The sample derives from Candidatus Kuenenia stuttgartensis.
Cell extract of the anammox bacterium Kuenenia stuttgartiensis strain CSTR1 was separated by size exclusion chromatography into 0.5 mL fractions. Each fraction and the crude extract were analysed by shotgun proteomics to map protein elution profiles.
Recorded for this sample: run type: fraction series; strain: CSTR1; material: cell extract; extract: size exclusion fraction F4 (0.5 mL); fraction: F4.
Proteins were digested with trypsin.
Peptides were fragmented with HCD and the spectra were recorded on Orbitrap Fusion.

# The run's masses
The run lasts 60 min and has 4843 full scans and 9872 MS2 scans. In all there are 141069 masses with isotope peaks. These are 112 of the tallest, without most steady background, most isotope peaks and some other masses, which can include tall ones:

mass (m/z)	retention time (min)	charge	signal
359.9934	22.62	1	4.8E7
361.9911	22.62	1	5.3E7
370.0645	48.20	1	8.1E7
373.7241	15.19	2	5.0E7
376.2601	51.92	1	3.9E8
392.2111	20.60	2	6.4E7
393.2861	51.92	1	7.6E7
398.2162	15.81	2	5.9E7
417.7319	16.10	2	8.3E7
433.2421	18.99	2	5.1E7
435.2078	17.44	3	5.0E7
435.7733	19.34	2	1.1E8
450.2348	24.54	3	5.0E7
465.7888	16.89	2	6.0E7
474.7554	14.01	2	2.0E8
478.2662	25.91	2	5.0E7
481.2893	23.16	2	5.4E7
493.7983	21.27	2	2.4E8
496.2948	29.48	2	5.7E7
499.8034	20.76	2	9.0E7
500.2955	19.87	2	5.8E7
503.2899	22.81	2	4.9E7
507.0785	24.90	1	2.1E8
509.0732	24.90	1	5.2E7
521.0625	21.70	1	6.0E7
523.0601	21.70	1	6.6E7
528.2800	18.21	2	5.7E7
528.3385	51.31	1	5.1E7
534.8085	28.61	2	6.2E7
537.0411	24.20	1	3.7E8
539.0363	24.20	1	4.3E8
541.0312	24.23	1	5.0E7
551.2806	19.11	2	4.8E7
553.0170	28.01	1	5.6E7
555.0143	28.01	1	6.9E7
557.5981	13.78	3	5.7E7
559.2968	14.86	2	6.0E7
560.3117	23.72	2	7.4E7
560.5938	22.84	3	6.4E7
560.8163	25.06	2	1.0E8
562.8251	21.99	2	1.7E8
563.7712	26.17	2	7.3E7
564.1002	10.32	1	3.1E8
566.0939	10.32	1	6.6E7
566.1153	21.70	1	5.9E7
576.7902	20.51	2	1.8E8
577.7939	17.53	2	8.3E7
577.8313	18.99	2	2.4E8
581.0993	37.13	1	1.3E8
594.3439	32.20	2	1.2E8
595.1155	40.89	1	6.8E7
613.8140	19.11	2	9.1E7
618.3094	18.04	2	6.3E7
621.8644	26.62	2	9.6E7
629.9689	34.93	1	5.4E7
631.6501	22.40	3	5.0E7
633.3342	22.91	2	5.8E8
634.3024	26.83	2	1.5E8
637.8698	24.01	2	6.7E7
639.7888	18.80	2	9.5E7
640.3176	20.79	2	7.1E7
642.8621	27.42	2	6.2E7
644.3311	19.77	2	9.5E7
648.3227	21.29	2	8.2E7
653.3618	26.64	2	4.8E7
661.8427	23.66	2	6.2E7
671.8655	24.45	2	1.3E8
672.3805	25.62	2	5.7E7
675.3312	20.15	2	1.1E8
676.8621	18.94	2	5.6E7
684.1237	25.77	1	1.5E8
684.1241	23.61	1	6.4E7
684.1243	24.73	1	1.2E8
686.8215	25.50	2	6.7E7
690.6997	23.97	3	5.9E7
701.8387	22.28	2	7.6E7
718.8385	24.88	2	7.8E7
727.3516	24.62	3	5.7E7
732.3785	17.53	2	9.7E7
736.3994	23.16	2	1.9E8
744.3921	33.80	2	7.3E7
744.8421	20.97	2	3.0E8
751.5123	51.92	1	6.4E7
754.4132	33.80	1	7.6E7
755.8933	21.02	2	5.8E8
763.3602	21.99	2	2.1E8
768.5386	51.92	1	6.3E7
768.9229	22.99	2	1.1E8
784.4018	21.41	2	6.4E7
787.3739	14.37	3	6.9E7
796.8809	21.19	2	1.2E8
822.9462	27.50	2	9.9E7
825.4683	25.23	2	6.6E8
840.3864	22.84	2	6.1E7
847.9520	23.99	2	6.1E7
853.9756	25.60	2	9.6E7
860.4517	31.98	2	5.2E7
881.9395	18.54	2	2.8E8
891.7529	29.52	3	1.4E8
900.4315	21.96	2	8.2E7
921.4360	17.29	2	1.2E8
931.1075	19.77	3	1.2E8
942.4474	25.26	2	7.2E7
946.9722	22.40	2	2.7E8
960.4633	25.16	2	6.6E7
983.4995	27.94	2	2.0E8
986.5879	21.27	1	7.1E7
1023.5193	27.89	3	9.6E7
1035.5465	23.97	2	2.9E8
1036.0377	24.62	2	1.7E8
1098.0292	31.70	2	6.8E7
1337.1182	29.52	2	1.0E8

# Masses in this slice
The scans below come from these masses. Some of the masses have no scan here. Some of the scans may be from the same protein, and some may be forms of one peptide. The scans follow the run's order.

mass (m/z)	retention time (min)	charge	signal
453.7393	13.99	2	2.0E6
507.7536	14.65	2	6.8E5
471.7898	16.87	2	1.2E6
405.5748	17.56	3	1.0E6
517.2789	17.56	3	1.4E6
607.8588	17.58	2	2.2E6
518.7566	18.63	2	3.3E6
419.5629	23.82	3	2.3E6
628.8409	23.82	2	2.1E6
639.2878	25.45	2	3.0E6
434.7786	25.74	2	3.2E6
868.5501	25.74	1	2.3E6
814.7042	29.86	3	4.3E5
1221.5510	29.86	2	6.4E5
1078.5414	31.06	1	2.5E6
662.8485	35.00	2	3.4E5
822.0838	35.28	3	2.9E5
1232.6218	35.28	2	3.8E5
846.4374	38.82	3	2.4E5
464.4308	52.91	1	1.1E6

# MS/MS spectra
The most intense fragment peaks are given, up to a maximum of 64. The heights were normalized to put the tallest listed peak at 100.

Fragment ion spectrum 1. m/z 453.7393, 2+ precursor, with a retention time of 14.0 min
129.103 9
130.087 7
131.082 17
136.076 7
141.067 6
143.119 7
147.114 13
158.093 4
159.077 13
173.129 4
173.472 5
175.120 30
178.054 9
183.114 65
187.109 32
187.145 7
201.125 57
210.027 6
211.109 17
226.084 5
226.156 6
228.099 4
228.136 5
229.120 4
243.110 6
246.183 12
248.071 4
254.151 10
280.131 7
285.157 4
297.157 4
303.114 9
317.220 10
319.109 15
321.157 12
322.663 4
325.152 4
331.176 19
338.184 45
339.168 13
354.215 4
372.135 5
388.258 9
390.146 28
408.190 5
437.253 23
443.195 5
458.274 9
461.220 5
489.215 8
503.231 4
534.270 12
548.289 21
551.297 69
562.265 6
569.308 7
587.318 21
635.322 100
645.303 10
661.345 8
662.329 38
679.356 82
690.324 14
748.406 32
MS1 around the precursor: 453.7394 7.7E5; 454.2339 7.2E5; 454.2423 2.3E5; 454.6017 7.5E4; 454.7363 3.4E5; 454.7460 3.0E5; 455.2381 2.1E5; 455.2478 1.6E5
Ion assignments:
147.11,y(1) +K
246.18,y(2) +V
317.22,y(3) +A
388.26,y(4) +A
548.29,y(5) +C(+57.02)
635.32,y(6) +S
748.41,y(7) +I
159.08,b(2) +GT
129.10,y(1)-H2O
130.09,y(1)-NH3
141.07,b(2)-H2O
254.15,b(3)-H2O
131.08,a(2)
303.11,int(C(+57.02)AA)
319.11,int(SC(+57.02)A)
390.15,int(SC(+57.02)AA)
Top hit: GTISC(+57.02)AAVK - near certain

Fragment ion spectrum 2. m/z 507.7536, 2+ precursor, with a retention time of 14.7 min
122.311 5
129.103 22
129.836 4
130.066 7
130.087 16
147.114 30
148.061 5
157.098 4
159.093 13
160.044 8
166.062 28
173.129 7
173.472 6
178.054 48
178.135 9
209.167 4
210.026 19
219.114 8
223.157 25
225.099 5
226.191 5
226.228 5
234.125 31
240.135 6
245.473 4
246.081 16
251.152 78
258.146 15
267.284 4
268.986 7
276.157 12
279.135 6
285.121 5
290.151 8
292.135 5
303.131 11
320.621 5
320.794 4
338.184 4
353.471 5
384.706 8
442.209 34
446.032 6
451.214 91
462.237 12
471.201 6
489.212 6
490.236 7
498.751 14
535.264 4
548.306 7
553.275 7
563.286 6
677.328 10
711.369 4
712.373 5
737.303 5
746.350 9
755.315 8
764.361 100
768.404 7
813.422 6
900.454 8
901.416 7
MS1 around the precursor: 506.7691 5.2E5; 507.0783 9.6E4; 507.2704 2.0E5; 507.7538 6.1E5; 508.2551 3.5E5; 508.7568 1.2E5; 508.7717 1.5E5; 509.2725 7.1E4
Ion assignments:
147.11,y(1) +K
276.16,y(2) +E
462.24,y(3) +W
563.29,y(4) +T
677.33,y(5) +N
764.36,y(6) +S
901.42,y(7) +H
451.21,y(7)^2+
251.15,b(2) +LH
338.18,b(3) +S
553.28,b(5) +NT
129.10,y(1)-H2O
130.09,y(1)-NH3
258.15,y(2)-H2O
746.35,y(6)-H2O
442.21,y(7)-H2O^2+
535.26,b(5)-H2O
223.16,a(2)
498.75,p-H2O^2+
225.10,int(HS)
285.12,int(SNT-H2O)
303.13,int(SNT)
489.21,int(SNTW)
159.09,imm W
Top hit: LHSNTWEK - near certain

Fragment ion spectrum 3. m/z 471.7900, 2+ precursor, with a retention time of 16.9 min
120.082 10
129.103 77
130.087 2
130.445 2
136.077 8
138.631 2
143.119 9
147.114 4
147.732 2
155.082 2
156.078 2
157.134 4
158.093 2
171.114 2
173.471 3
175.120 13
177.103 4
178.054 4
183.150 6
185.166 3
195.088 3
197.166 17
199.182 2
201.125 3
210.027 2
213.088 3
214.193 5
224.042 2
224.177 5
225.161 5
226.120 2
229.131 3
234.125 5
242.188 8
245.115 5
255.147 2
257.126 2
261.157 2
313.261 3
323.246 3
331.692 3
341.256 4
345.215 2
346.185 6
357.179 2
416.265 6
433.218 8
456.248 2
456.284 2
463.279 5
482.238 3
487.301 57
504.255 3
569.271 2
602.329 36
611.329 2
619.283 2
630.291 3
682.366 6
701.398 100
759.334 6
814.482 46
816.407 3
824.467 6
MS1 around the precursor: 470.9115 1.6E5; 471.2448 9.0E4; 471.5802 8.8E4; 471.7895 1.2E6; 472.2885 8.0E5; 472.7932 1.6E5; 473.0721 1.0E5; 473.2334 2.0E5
Ion assignments:
175.12,y(1) +R
416.27,y(4) +GIA
487.30,y(5) +A
602.33,y(6) +D
701.40,y(7) +V
814.48,y(8) +I
242.19,b(2) +KI
341.26,b(3) +V
456.28,b(4) +D
158.09,y(1)-NH3
229.13,y(2)-NH3
224.18,b(2)-H2O
225.16,b(2)-NH3
323.25,b(3)-H2O
214.19,a(2)
313.26,a(3)
463.28,p-NH3^2+
143.12,int(GI-CO)
171.11,int(GI)
357.18,int(DAGI)
Top hit: KIVDAGIAR - near certain

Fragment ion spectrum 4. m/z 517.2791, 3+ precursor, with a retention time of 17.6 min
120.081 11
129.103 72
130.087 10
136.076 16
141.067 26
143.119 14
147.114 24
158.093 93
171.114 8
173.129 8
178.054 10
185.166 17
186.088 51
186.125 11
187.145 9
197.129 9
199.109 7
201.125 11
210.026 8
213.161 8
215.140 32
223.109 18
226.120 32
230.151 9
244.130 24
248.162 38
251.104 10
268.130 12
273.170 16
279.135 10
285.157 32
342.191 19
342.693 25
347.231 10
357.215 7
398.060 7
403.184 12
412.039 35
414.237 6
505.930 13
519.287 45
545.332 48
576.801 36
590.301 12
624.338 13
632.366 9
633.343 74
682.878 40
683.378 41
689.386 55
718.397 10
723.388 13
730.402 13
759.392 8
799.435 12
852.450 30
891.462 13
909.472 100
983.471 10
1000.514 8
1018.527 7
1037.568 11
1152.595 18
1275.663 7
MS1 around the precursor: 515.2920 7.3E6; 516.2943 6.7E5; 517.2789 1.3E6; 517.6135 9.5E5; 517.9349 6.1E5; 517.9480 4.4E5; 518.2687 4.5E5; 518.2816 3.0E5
Ion assignments:
147.11,y(1) +K
248.16,y(2) +T
347.23,y(3) +V
545.33,y(5) +PT
273.17,y(5)^2+
632.37,y(6) +S
689.39,y(7) +G
852.45,y(8) +Y
909.47,y(9) +G
1037.57,y(10) +K
519.29,y(10)^2+
1152.60,y(11) +D
576.80,y(11)^2+
633.34,y(12)^2+ +L
682.88,y(13)^2+ +V
718.40,y(14)^2+ +A
186.09,b(2) +NA
285.16,b(3) +V
129.10,y(1)-H2O
130.09,y(1)-NH3
230.15,y(2)-H2O
891.46,y(9)-H2O
268.13,b(3)-NH3
624.34,b(6)-NH3
158.09,a(2)
143.12,int(AV-CO)
171.11,int(AV)
173.13,int(TV-CO)
185.17,int(VL-CO)
186.13,int(KG)
199.11,int(PT)
201.13,int(TV)
213.16,int(VL)
244.13,int(DK)
357.22,int(LDK)
414.24,int(LDKG)
136.08,imm Y
683.38,y(13)^2+ 13C
Top hit: NAVLDKGYGSPTVTK - near certain

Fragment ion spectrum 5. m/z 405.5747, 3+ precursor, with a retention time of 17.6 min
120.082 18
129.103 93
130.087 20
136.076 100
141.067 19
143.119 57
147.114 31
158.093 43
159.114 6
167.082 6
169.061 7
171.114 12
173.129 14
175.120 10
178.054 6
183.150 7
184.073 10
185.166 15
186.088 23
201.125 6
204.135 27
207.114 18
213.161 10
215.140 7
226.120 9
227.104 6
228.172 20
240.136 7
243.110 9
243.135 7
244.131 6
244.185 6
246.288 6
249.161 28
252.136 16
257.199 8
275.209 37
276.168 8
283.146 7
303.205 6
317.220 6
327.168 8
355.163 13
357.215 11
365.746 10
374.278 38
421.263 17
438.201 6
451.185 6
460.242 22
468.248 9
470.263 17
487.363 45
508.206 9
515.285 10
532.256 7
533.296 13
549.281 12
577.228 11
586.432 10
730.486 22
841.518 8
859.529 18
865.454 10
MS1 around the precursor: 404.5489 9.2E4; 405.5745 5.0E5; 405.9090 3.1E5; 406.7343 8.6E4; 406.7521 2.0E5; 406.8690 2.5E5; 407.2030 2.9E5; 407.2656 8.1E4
Ion assignments:
147.11,y(1) +K
275.21,y(2) +K
374.28,y(3) +V
487.36,y(4) +I
244.19,y(4)^2+
586.43,y(5) +V
730.49,y(7) +GS
365.75,y(7)^2+
859.53,y(8) +E
186.09,b(2) +NA
243.11,b(3) +G
129.10,y(1)-H2O
130.09,y(1)-NH3
257.20,y(2)-H2O
841.52,y(8)-H2O
421.26,y(8)-H2O^2+
169.06,b(2)-NH3
158.09,a(2)
226.12,int(GSV-H2O)
244.13,int(GSV)
357.22,int(GSVI)
Top hit: NAGLEGSVIVKK - near certain

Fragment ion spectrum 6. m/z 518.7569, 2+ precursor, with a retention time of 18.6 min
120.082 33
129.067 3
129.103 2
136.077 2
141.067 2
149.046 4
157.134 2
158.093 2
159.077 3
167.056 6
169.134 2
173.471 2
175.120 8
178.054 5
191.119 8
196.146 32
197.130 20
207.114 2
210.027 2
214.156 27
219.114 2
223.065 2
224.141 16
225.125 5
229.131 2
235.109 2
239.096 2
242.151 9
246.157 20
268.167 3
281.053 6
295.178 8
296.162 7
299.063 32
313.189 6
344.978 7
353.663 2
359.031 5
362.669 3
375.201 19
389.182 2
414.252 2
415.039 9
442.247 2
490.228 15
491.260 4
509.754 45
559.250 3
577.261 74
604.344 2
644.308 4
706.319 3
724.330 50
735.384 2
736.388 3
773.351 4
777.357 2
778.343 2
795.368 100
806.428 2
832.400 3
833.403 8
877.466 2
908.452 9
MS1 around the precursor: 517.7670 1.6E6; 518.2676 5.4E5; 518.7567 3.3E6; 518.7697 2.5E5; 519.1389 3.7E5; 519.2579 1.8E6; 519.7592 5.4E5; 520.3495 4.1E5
Ion assignments:
175.12,y(1) +R
246.16,y(2) +A
375.20,y(3) +E
490.23,y(4) +D
577.26,y(5) +S
724.33,y(6) +F
362.67,y(6)^2+
795.37,y(7) +A
908.45,y(8) +L
242.15,b(2) +QL
313.19,b(3) +A
158.09,y(1)-NH3
229.13,y(2)-NH3
559.25,y(5)-H2O
706.32,y(6)-H2O
353.66,y(6)-H2O^2+
777.36,y(7)-H2O
778.34,y(7)-NH3
389.18,y(7)-H2O^2+
224.14,b(2)-H2O
225.13,b(2)-NH3
295.18,b(3)-H2O
296.16,b(3)-NH3
442.25,b(4)-H2O
644.31,b(6)-H2O
773.35,b(7)-H2O
214.16,a(2)
509.75,p-H2O^2+
191.12,int(AF-CO)
207.11,int(FS-CO)
219.11,int(AF)
235.11,int(FS)
120.08,imm F
Top hit: QLAFSDEAR - near certain

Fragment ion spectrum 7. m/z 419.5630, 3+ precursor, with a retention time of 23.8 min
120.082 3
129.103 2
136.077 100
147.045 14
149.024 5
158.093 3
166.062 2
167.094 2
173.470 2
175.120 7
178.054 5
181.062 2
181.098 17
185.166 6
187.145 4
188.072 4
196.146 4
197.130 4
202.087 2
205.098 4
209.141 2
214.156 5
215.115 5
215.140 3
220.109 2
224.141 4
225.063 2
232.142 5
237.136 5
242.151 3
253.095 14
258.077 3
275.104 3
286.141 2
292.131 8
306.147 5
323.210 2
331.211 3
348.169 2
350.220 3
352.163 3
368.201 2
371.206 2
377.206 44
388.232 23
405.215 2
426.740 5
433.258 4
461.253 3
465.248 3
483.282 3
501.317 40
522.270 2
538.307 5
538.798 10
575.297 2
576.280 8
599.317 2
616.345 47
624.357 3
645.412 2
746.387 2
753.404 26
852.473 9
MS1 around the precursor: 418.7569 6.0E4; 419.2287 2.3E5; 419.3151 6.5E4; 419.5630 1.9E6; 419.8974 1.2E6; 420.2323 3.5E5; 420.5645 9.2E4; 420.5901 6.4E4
Ion assignments:
175.12,y(1) +R
232.14,y(2) +G
331.21,y(3) +V
388.23,y(4) +G
501.32,y(5) +L
616.35,y(6) +D
753.40,y(7) +H
377.21,y(7)^2+
852.47,y(8) +V
426.74,y(8)^2+
483.28,y(9)^2+ +L
292.13,b(2) +YQ
405.22,b(3) +L
158.09,y(1)-NH3
215.12,y(2)-NH3
371.21,y(4)-NH3
599.32,y(6)-NH3
368.20,y(7)-H2O^2+
538.31,y(10)-H2O^2+
538.80,y(10)-NH3^2+
275.10,b(2)-NH3
209.14,int(VH-CO)
214.16,int(QL-CO)
237.14,int(VH)
242.15,int(QL)
253.10,int(HD)
286.14,int(DLG)
350.22,int(LVH)
352.16,int(VHD)
465.25,int(LVHD)
136.08,imm Y
Top hit: YQLVHDLGVGR - near certain

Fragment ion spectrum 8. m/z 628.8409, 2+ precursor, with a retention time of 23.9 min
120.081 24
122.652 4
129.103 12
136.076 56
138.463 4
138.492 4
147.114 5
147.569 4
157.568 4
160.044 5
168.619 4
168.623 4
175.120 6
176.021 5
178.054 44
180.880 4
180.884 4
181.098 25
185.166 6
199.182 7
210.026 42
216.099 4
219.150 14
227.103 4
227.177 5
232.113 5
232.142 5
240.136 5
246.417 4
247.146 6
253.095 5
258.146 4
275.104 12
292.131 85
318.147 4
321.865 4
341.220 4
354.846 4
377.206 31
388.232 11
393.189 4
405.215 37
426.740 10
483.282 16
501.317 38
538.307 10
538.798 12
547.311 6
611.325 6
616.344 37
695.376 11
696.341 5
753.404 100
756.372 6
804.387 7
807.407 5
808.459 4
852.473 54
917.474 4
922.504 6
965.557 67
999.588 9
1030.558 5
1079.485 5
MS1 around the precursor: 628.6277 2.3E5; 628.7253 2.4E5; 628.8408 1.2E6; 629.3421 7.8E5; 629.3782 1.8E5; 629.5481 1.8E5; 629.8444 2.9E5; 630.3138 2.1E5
The same neutral mass as scan 7, at another charge and at about the same time. The peaks in common include that scan's y(4), y(5), y(6), y(7), y(7)^2+, y(8), y(8)^2+ and y(9)^2+.
Ion assignments:
175.12,y(1) +R
232.14,y(2) +G
388.23,y(4) +GV
501.32,y(5) +L
616.34,y(6) +D
753.40,y(7) +H
377.21,y(7)^2+
852.47,y(8) +V
426.74,y(8)^2+
965.56,y(9) +L
483.28,y(9)^2+
547.31,y(10)^2+ +Q
292.13,b(2) +YQ
405.22,b(3) +L
756.37,b(6) +VHD
538.31,y(10)-H2O^2+
538.80,y(10)-NH3^2+
275.10,b(2)-NH3
253.10,int(HD)
341.22,int(QLV)
136.08,imm Y
Top hit: YQLVHDLGVGR - near certain

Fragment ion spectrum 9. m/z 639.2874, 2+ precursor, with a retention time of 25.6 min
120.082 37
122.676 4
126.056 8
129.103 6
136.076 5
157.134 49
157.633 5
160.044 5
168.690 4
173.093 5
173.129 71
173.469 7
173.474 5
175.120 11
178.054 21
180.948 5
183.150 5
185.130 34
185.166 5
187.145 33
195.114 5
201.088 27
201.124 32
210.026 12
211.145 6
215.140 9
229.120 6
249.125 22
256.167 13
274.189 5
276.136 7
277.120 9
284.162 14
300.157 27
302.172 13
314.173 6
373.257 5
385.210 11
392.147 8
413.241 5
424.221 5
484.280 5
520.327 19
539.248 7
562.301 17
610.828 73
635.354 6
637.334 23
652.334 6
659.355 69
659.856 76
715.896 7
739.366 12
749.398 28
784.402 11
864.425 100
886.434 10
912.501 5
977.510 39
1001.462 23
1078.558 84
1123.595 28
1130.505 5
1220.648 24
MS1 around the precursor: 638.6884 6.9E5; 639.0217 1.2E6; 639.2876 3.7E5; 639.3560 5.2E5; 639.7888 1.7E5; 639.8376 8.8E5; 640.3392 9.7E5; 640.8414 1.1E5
Ion assignments:
424.22,y(3) +NYK
539.25,y(4) +D
652.33,y(5) +L
739.37,y(6) +S
886.43,y(7) +F
1001.46,y(8) +D
1130.51,y(9) +E
277.12,b(2) +FE
392.15,b(3) +D
129.10,y(1)-H2O
249.13,a(2)
120.08,imm F
136.08,imm Y
Top hit: FEDFSLDNYK - very likely
Further peaks fit a co-eluting peptide: ALAEVLPPPNKFPYTTR, charge 3, m/z 638.69; its peaks: y(1) 175.12, b(2) 185.13, b(3) 256.17, b(4) 385.21, b(5) 484.28, y(5) 637.33, y(6) 784.40, y(7) 912.50, y(9) 1123.60, y(10) 1220.65

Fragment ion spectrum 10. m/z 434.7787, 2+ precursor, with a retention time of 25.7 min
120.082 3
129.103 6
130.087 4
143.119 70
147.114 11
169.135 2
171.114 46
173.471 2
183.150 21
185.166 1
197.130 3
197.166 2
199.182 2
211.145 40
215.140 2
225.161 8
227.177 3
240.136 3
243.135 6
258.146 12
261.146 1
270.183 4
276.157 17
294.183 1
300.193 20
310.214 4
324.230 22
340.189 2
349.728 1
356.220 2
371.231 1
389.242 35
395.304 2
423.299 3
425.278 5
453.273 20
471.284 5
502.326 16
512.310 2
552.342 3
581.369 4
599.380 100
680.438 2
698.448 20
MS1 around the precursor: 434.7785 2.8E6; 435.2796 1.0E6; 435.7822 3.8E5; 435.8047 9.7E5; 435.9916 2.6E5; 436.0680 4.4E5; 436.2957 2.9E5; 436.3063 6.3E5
Ion assignments:
147.11,y(1) +K
276.16,y(2) +E
389.24,y(3) +L
502.33,y(4) +L
599.38,y(5) +P
300.19,y(5)^2+
698.45,y(6) +V
349.73,y(6)^2+
171.11,b(2) +GL
270.18,b(3) +V
129.10,y(1)-H2O
130.09,y(1)-NH3
258.15,y(2)-H2O
371.23,y(3)-H2O
581.37,y(5)-H2O
680.44,y(6)-H2O
143.12,a(2)
169.14,int(VP-CO)
183.15,int(PL-CO)
197.13,int(VP)
199.18,int(LL-CO)
211.15,int(PL)
215.14,int(LE-CO)
227.18,int(LL)
243.14,int(LE)
310.21,int(LVP)
324.23,int(PLL)
356.22,int(LLE)
423.30,int(LVPL)
453.27,int(PLLE)
Top hit: GLVPLLEK - near certain

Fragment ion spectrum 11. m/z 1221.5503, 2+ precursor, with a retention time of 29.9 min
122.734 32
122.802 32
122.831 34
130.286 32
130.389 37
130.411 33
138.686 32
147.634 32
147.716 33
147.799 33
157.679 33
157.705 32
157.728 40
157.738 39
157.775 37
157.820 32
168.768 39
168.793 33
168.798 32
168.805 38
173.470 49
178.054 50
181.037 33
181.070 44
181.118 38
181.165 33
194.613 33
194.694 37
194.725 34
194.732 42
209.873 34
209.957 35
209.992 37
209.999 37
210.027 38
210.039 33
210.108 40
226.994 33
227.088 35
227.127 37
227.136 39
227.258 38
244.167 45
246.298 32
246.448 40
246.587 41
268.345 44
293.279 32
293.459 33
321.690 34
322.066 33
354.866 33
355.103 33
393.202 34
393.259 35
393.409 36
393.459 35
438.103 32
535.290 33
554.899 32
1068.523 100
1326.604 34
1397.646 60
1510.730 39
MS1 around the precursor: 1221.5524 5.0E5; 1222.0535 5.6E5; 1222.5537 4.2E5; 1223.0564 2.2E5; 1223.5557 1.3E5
Ion assignments:
244.17,y(2) +PK
535.29,y(4) +YQ
1068.52,y(8)
1326.60,y(10) +EE
1397.65,y(11) +A
1510.73,y(12) +L
Top hit: AFYDTGNYLAEEPYC(+57.02)IYQPK - very likely

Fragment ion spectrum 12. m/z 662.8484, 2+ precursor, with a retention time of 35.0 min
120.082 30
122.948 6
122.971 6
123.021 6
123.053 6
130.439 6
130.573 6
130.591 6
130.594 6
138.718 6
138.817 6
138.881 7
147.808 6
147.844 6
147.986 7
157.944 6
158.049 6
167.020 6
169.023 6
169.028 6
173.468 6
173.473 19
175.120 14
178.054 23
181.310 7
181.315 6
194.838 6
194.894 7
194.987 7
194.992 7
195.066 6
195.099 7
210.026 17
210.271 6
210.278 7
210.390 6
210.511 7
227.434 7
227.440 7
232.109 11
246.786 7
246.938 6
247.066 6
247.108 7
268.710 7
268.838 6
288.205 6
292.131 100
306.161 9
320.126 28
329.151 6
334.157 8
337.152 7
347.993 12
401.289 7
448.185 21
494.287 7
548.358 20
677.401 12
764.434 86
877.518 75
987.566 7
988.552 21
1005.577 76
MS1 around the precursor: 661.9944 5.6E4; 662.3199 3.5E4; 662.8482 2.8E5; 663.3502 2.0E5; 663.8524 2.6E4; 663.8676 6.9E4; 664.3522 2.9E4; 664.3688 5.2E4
Ion assignments:
175.12,y(1) +R
288.21,y(2) +I
401.29,y(3) +L
548.36,y(4) +F
677.40,y(5) +E
764.43,y(6) +S
877.52,y(7) +L
1005.58,y(8) +Q
320.13,b(2) +(+57.02)-DF
448.19,b(3) +Q
987.57,y(8)-H2O
988.55,y(8)-NH3
494.29,y(8)-H2O^2+
292.13,a(2)
120.08,imm F
Top hit: (+57.02)-DFQLSEFLIR - likely

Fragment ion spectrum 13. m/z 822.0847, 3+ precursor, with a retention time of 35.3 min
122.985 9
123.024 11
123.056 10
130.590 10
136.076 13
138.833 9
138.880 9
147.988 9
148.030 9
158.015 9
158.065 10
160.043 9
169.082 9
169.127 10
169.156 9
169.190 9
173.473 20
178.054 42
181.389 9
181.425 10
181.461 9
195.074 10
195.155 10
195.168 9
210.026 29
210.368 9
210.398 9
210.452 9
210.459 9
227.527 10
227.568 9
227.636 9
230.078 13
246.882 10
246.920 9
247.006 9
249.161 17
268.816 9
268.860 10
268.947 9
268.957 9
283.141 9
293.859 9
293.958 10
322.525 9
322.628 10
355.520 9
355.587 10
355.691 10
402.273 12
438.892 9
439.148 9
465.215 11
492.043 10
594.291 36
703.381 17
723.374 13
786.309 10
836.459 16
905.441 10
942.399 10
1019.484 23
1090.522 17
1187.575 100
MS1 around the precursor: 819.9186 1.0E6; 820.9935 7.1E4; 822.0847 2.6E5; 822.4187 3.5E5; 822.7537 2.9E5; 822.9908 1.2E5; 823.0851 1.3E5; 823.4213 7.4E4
Ion assignments:
402.27,y(4)
703.38,y(6) +WD
905.44,y(8) +SD
1019.48,y(9) +N
1090.52,y(10) +A
1187.58,y(11) +P
594.29,y(11)^2+
723.37,b(6)
836.46,b(7) +L
249.16,a(2)
283.14,int(PAN)
136.08,imm Y
Top hit: LYEGLFLIDNVPANSDWDGVVK - very likely

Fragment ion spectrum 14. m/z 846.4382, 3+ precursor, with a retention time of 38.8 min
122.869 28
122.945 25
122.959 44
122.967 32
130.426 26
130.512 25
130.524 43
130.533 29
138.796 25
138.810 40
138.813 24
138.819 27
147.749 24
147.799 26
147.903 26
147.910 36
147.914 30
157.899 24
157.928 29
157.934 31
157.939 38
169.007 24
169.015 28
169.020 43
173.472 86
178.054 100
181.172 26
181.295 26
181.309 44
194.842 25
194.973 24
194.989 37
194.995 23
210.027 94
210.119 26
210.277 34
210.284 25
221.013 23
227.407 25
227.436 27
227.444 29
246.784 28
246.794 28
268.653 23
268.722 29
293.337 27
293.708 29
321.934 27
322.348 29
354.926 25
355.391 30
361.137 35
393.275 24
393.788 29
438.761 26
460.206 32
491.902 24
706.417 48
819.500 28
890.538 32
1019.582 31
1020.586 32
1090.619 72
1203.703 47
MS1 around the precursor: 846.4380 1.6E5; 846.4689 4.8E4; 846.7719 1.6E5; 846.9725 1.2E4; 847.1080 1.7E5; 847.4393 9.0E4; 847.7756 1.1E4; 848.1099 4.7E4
Ion assignments:
706.42,y(6)
819.50,y(7) +I
890.54,y(8) +A
1019.58,y(9) +E
1090.62,y(10) +A
1203.70,y(11) +L
361.14,b(3) +(+57.02)-TSD
460.21,b(4) +V
1020.59,y(9) 13C
Top hit: (+57.02)-TSDVAGDGTTTATVLAEAIFLEGLK - toss-up

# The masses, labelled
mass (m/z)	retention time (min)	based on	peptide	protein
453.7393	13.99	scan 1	GTISC(+57.02)AAVK	Chaperonin GroEL (A0A2C9CFG1)
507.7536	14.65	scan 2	LHSNTWEK	Hypothetical (Triheme) protein (Q1Q0T9)
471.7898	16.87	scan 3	KIVDAGIAR	Radical SAM core domain-containing protein (A0A2C9CN84)
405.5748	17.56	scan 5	NAGLEGSVIVKK	Chaperonin GroEL (A0A2C9CFG1)
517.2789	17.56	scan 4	NAVLDKGYGSPTVTK	Chaperonin GroEL (A0A2C9CFG1)
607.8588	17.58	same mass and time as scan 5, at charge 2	NAGLEGSVIVKK	Chaperonin GroEL (A0A2C9CFG1)
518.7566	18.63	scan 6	QLAFSDEAR	Chaperonin GroEL (A0A2C9CFG1)
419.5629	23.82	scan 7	YQLVHDLGVGR	Alkyl hydroperoxide reductase C (A0A6G7GY51)
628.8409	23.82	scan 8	YQLVHDLGVGR	Alkyl hydroperoxide reductase C (A0A6G7GY51)
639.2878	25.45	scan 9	FEDFSLDNYK	Alkyl hydroperoxide reductase C (A0A6G7GY51)
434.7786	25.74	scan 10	GLVPLLEK	Chaperonin GroEL (A0A2C9CFG1)
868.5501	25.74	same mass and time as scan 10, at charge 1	GLVPLLEK	Chaperonin GroEL (A0A2C9CFG1)
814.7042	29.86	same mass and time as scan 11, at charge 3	AFYDTGNYLAEEPYC(+57.02)IYQPK	Radical SAM core domain-containing protein (A0A2C9CN84)
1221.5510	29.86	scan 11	AFYDTGNYLAEEPYC(+57.02)IYQPK	Radical SAM core domain-containing protein (A0A2C9CN84)
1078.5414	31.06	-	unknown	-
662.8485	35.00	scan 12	(+57.02)-DFQLSEFLIR (uncertain)	RpsF, if the peptide is right
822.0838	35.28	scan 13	LYEGLFLIDNVPANSDWDGVVK	RpsF
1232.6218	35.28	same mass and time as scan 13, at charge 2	LYEGLFLIDNVPANSDWDGVVK	RpsF
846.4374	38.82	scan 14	(+57.02)-TSDVAGDGTTTATVLAEAIFLEGLK (only a guess)	Chaperonin GroEL (A0A2C9CFG1), if the peptide is right
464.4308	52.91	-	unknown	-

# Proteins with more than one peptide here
- Scans 1, 4, 5, 6 and 10: 5 peptides of Chaperonin GroEL (groEL_3, A0A2C9CFG1, Kuenenia stuttgartiensis). These scans cover residues 4-12, 36-50, 231-238, 268-276 and 455-466 of its 556 residues. Scan 14 may belong here too.
- Scans 3 and 11: 2 peptides of Radical SAM core domain-containing protein (nirJ_4, A0A2C9CN84, Kuenenia stuttgartiensis). These scans cover residues 146-154 and 375-394 of its 401 residues.
- Scans 7, 8 and 9: 2 peptides of Alkyl hydroperoxide reductase C (KsCSTR_48660, A0A6G7GY51, Kuenenia stuttgartiensis). These scans cover residues 22-31 and 131-141 of its 173 residues.